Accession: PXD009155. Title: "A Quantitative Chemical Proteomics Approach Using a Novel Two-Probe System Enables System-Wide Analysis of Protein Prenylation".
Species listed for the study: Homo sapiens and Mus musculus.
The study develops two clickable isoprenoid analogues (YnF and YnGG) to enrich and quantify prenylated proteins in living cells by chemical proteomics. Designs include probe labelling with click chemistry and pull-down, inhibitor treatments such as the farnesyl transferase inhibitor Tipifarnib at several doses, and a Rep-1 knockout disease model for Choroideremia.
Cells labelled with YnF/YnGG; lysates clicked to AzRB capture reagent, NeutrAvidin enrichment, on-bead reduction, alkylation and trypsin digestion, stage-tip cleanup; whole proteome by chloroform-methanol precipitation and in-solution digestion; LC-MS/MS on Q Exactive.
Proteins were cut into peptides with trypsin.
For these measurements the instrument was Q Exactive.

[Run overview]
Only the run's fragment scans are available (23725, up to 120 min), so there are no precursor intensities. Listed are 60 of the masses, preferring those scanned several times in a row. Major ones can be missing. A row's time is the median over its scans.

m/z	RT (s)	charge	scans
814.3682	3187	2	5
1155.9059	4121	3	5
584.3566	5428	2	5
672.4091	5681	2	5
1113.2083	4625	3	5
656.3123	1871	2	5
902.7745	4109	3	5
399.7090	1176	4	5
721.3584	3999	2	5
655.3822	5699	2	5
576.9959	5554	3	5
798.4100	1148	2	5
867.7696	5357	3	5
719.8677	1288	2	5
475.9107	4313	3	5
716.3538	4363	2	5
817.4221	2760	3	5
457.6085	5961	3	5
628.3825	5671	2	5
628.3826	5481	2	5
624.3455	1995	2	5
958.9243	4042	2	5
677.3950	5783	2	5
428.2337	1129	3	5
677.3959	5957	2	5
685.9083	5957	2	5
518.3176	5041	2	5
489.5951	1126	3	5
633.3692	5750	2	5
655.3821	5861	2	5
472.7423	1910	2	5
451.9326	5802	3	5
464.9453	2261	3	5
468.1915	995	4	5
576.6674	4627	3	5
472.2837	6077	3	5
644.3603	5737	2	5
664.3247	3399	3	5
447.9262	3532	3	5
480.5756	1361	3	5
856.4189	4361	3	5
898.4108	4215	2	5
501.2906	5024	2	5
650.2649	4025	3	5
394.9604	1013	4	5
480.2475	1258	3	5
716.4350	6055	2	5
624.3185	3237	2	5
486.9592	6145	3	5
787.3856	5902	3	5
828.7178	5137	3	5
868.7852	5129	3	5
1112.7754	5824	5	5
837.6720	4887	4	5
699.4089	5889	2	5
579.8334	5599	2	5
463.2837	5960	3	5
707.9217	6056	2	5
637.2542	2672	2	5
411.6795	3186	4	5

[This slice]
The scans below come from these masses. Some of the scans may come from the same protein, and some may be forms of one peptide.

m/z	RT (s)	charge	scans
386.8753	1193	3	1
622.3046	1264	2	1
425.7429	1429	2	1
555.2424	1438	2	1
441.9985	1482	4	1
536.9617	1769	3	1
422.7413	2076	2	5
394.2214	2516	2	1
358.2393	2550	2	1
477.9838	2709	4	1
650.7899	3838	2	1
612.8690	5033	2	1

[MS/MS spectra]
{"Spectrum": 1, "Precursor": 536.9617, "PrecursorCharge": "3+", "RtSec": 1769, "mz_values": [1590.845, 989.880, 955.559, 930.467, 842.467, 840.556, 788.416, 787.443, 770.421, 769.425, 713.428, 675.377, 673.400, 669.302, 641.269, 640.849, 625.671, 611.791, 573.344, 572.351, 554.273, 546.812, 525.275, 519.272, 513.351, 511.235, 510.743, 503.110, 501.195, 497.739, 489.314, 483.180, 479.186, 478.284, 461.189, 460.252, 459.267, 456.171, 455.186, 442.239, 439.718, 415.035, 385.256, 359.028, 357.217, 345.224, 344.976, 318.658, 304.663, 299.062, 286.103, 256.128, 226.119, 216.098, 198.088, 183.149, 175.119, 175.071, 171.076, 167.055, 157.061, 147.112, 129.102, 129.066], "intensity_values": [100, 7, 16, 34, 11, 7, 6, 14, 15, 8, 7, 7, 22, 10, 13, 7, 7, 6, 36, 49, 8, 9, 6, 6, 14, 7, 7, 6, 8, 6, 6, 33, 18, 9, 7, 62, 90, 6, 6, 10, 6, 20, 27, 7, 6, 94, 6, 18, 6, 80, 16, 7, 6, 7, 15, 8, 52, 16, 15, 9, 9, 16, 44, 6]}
Hits:
1. QSLSTHLEAEKPLR: very high
From: bMERB domain-containing protein 1 (BMERB1, Q96MC5)
Peak identities: y1+ (175.12), y3+ (385.26), y4+ (513.35), y6+ (713.43), y6++ (357.22), y7+ (842.47), y8+ (955.56), y8++ (478.28), y9++ (546.81), y11++ (640.85), b2+ (216.10), b2-H2O+ (198.09), b6-H2O++ (318.66), b8-H2O++ (439.72)

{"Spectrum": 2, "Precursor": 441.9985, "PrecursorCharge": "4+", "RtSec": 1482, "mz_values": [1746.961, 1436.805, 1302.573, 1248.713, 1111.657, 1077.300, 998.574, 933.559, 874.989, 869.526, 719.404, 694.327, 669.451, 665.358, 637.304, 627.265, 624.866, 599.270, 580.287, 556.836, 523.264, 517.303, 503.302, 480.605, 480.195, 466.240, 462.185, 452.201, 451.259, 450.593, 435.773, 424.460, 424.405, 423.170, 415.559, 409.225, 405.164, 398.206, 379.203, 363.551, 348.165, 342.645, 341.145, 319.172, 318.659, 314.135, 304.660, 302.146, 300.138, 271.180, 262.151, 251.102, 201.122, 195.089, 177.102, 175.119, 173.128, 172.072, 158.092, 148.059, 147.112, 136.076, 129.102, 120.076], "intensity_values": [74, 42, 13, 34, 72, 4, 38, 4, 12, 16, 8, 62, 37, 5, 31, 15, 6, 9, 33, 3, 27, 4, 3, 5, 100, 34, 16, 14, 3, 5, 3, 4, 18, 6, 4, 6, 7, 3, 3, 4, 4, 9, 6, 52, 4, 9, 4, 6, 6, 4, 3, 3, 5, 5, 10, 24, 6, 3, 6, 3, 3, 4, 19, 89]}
Relative to scan 1, the neutral mass is about 156.10 Da heavier. The peaks in common include scan 1's y1+. Shifted by that mass, divided by the ion's charge: scan 1's y4+ to 669.45 (y5+ here), y6+ to 869.53 (y7+ here), y7+ to 998.57 (y8+ here), y8+ to 1111.66 (y9+ here), y9++ to 624.87 (y10++ here).
Hits:
1. QSLSTHLEAEKPLRR: very high
From: bMERB domain-containing protein 1 (BMERB1, Q96MC5)
Peak identities: y1+ (175.12), y4++ (271.18), y5+ (669.45), y7+ (869.53), y8+ (998.57), y9+ (1111.66), y10+ (1248.71), y10++ (624.87), y11+++ (450.59), y12+ (1436.81), y13+++ (517.30), y1-NH3+ (158.09), b4-H2O+ (398.21), b6-NH3+ (637.30), b6-H2O++ (318.66)
Another precursor seems to contribute: HGGGGGGFGGGGFGSR [z=3] - b2+ (195.09), y2+ (262.15), y3+ (319.17), b6+ (423.17), y4+ (466.24), b7+ (480.20), y5+ (523.26), y6+ (580.29), b8+ (627.27), y8+ (694.33)

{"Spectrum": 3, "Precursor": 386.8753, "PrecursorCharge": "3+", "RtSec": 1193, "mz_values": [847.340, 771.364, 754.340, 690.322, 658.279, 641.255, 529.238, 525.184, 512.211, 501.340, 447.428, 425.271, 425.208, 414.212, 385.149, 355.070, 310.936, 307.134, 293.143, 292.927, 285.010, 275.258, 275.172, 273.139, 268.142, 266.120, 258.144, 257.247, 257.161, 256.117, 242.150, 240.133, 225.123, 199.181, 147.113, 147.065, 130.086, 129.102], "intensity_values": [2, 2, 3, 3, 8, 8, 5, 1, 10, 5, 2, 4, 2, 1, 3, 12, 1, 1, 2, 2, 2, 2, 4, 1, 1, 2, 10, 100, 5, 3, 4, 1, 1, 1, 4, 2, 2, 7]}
Hits:
1. QREDELIQK: very high
From: bMERB domain-containing protein 1 (BMERB1, Q96MC5)
Peak identities: y1+ (147.11), y2+ (275.17), y4+ (501.34), b3+ (414.21), b4+ (529.24), b5+ (658.28), b6+ (771.36), y1-H2O+ (129.10), y1-NH3+ (130.09), y2-H2O+ (257.16), y2-NH3+ (258.14), b2-NH3+ (268.14), b4-NH3+ (512.21), b4-H2O++ (256.12), b5-NH3+ (641.26), b6-NH3+ (754.34)

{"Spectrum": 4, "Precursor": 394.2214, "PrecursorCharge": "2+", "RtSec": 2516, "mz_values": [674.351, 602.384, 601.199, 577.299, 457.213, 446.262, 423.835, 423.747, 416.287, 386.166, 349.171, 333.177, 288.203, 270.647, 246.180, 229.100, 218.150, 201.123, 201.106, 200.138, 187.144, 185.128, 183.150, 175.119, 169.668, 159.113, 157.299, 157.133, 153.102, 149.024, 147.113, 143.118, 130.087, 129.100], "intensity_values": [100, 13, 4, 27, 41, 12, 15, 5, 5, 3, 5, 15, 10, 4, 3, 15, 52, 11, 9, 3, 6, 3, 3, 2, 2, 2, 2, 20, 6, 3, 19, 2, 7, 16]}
Hits:
1. LPMLDAK: very high
From: Centrosomal protein of 85 kDa-like (CEP85L, Q5SZL2)
Peak identities: y1+ (147.11), y2+ (218.15), y3+ (333.18), y4+ (446.26), y5+ (577.30), y6+ (674.35), y1-NH3+ (130.09), y2-H2O+ (200.14), y2-NH3+ (201.12), a2+ (183.15), internal PM-CO (201.11), internal PM (229.10), internal PMLD (457.21)

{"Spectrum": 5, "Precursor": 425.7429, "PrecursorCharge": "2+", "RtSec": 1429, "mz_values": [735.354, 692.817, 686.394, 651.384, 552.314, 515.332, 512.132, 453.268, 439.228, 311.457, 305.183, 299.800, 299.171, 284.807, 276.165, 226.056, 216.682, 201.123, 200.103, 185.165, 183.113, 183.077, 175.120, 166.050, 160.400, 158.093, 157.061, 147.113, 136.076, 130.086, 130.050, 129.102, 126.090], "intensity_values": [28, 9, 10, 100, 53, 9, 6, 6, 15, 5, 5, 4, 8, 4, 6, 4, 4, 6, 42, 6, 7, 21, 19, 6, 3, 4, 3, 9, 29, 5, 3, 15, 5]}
Hits:
1. AQVIYTR: very high
From: Small ribosomal subunit protein eS25 (RPS25, P62851)
Peak identities: y1+ (175.12), y2+ (276.17), y3+ (439.23), y4+ (552.31), y5+ (651.38), b2+ (200.10), b3+ (299.17), y1-NH3+ (158.09), b2-NH3+ (183.08), imm Y (136.08)

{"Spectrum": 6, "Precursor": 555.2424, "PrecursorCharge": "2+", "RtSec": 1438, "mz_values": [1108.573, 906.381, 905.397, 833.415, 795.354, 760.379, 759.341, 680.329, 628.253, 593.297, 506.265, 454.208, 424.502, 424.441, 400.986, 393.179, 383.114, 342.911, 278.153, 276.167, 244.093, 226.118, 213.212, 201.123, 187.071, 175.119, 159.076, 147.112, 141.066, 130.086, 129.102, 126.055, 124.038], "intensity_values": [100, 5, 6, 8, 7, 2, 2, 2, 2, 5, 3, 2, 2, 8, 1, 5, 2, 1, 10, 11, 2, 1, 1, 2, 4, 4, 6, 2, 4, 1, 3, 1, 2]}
Hits:
1. GEQDSSLDMK: very high
From: Centrosomal protein of 85 kDa-like (CEP85L, Q5SZL2)
Peak identities: y1+ (147.11), y2+ (278.15), y3+ (393.18), y4+ (506.27), y5+ (593.30), y6+ (680.33), y7+ (795.35), b2+ (187.07), y1-H2O+ (129.10), y1-NH3+ (130.09), y8-H2O+ (905.40), y8-NH3+ (906.38), a2+ (159.08)

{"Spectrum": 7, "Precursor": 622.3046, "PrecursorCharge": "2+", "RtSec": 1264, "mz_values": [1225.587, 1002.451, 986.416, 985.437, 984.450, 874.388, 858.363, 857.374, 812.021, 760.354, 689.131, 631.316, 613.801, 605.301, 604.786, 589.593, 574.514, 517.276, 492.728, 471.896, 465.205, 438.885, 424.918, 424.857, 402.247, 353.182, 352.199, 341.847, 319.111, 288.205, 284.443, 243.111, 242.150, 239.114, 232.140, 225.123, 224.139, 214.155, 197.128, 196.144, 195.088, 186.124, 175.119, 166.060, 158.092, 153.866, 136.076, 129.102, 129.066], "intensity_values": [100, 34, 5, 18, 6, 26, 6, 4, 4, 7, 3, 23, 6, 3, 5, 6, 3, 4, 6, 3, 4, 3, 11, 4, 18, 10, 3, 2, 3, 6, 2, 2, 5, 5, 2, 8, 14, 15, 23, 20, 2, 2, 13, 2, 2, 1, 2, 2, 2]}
Hits:
1. QLQNENDNLR: very high
From: Centrosomal protein of 85 kDa-like (CEP85L, Q5SZL2)
Peak identities: y1+ (175.12), y2+ (288.21), y3+ (402.25), y4+ (517.28), y5+ (631.32), y6+ (760.35), y7+ (874.39), y8+ (1002.45), b2+ (242.15), y1-NH3+ (158.09), y7-NH3+ (857.37), y8-H2O+ (984.45), y8-NH3+ (985.44), y8-H2O++ (492.73), b2-H2O+ (224.14), b2-NH3+ (225.12), b3-H2O+ (352.20), b3-NH3+ (353.18), a2+ (214.16), prec-NH3++ (613.80), internal QN (243.11)

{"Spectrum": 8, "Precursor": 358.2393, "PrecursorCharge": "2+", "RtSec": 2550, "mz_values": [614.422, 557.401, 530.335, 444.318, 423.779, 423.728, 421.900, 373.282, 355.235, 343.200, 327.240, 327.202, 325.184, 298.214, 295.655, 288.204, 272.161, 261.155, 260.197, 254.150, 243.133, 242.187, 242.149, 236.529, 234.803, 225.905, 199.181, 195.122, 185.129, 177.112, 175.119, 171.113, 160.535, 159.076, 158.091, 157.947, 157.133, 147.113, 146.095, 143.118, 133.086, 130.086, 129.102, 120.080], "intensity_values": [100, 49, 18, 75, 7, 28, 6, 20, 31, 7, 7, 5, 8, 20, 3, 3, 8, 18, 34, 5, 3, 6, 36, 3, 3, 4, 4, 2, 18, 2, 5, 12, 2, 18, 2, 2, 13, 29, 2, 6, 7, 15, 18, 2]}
Hits:
1. TGLALIK: very high
From: bMERB domain-containing protein 1 (BMERB1, Q96MC5)
Peak identities: y1+ (147.11), y2+ (260.20), y3+ (373.28), y4+ (444.32), y5+ (557.40), y6+ (614.42), b2+ (159.08), b3+ (272.16), b4+ (343.20), y1-H2O+ (129.10), y1-NH3+ (130.09), y2-H2O+ (242.19), b3-H2O+ (254.15), b4-H2O+ (325.18), internal GL-CO (143.12), internal LA-CO (157.13), internal GL (171.11), internal LA (185.13), internal GLA (242.15), internal LAL (298.21), internal GLAL (355.24)

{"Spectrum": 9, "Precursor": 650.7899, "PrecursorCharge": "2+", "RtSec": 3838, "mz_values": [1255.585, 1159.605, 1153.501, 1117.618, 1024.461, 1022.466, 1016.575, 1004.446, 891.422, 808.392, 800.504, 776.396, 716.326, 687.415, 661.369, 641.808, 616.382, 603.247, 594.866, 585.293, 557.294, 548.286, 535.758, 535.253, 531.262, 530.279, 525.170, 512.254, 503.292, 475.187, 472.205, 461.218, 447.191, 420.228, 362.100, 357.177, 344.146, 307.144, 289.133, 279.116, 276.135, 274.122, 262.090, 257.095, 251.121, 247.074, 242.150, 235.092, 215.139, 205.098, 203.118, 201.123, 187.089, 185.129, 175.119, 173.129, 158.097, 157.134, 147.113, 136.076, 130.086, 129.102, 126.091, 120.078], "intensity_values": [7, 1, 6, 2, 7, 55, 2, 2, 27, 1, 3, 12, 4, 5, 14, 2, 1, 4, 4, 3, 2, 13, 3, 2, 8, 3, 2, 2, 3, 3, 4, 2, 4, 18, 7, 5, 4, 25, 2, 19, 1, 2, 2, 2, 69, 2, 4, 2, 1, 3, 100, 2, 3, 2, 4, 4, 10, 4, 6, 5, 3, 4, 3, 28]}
Hits:
1. FMMDDIQLC(+57.02)K: very high
From: bMERB domain-containing protein 1 (BMERB1, Q96MC5)
Peak identities: y1+ (147.11), y2+ (307.14), y3+ (420.23), y4+ (548.29), y5+ (661.37), y6+ (776.40), y7+ (891.42), y8+ (1022.47), y9+ (1153.50), b2+ (279.12), y1-H2O+ (129.10), y1-NH3+ (130.09), y2-H2O+ (289.13), y4-H2O+ (530.28), y4-NH3+ (531.26), y8-H2O+ (1004.45), a2+ (251.12), internal IQ (242.15), internal MD (247.07), internal LC(+57.02) (274.12), internal DDI (344.15), internal DIQ (357.18), internal MDD (362.10), internal DDIQ (472.21), internal MDDI (475.19)

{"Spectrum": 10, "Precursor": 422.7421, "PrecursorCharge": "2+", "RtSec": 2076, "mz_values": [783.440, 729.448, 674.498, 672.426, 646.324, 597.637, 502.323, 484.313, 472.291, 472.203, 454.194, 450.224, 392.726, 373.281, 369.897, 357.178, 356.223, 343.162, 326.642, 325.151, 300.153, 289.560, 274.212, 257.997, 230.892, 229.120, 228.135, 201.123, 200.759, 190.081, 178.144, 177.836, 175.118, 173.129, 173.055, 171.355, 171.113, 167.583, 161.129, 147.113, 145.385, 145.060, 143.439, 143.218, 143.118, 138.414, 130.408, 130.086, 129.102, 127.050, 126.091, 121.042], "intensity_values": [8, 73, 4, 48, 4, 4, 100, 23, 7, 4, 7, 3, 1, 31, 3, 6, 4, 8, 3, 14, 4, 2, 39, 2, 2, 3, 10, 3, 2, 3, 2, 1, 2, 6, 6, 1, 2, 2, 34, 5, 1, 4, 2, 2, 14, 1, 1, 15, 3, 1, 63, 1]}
Hits: no confident match

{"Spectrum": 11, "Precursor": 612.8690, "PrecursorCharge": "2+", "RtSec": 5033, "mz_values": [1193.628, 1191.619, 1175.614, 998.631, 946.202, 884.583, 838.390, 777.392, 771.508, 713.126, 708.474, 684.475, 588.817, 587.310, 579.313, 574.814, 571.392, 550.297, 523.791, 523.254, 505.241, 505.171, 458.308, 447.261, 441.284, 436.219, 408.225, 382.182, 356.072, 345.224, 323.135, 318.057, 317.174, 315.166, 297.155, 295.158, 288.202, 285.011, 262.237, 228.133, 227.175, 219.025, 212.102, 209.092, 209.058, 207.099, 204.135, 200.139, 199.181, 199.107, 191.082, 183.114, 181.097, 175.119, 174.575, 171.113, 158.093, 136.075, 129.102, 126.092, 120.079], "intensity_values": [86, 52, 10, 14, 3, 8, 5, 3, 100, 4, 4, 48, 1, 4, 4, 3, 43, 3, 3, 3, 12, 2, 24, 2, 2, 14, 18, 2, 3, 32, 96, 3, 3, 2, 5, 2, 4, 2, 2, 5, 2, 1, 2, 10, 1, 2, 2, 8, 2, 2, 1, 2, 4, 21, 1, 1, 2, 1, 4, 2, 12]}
Hits:
1. EPNLSLLLGIR: very high
From: Centrosomal protein of 85 kDa-like (CEP85L, Q5SZL2)
Peak identities: y1+ (175.12), y2+ (288.20), y3+ (345.22), y4+ (458.31), y5+ (571.39), y6+ (684.48), y7+ (771.51), y9+ (998.63), y1-NH3+ (158.09), y4-NH3+ (441.28), b2-H2O+ (209.09), b3-H2O+ (323.14), b4-H2O+ (436.22), b5-H2O+ (523.25), a2+ (199.11), internal LG (171.11), internal LL-CO (199.18), internal NL-CO (200.14), internal PN (212.10), internal LL (227.18), internal NL (228.13), internal NLS-H2O (297.16), internal NLS (315.17)

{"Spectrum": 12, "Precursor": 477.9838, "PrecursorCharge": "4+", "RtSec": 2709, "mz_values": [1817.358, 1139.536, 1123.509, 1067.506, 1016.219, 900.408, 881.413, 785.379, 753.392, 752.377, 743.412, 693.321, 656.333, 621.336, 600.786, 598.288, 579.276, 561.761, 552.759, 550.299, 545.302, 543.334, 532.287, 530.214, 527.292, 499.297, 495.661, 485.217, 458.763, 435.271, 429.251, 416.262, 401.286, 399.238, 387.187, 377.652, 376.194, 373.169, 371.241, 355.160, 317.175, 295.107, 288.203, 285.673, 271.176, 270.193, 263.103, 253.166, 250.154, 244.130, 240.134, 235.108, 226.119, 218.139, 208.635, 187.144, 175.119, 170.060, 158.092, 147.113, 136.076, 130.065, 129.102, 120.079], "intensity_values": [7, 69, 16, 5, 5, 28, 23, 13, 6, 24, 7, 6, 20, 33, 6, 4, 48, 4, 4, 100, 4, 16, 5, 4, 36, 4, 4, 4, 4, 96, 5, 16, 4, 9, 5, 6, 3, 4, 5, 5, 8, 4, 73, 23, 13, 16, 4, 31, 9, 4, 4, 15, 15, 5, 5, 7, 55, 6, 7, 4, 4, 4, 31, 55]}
Hits:
1. LREQEEDKEMADFLR: very high
From: bMERB domain-containing protein 1 (BMERB1, Q96MC5)
Peak identities: y1+ (175.12), y2+ (288.20), y3+ (435.27), y3++ (218.14), y4+ (550.30), y5+ (621.34), y6+ (752.38), y7+ (881.41), b2+ (270.19), b3+ (399.24), b4+ (527.29), b5+ (656.33), b6+ (785.38), b7+ (900.41), b9++ (579.28), y1-NH3+ (158.09), y2-NH3+ (271.18), y4-H2O+ (532.29), b2-NH3+ (253.17), b9-H2O+ (1139.54), a3+ (371.24), a4+ (499.30), internal DF-CO (235.11), internal DK (244.13), internal DF (263.10), internal EDK-H2O (355.16), internal EDK (373.17), imm F (120.08)

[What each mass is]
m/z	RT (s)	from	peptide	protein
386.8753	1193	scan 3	QREDELIQK	BMERB1
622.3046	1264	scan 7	QLQNENDNLR	CEP85L
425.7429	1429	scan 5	AQVIYTR	RPS25
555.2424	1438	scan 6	GEQDSSLDMK	CEP85L
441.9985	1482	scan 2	QSLSTHLEAEKPLRR	BMERB1
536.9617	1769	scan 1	QSLSTHLEAEKPLR	BMERB1
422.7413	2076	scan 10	unlabelled	-
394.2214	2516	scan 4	LPMLDAK	CEP85L
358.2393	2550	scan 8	TGLALIK	BMERB1
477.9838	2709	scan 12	LREQEEDKEMADFLR	BMERB1
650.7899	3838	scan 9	FMMDDIQLC(+57.02)K	BMERB1
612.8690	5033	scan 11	EPNLSLLLGIR	CEP85L

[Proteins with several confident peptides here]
- Scans 1, 2, 3, 8, 9 and 12: 6 peptides of bMERB domain-containing protein 1 (BMERB1, Q96MC5). These scans cover residues 5-19, 76-85, 111-119, 139-153 and 187-193 of its 204 residues.
- Scans 4, 6, 7 and 11: 4 peptides of Centrosomal protein of 85 kDa-like (CEP85L, Q5SZL2). These scans cover residues 139-148, 597-613 and 741-751 of its 805 residues.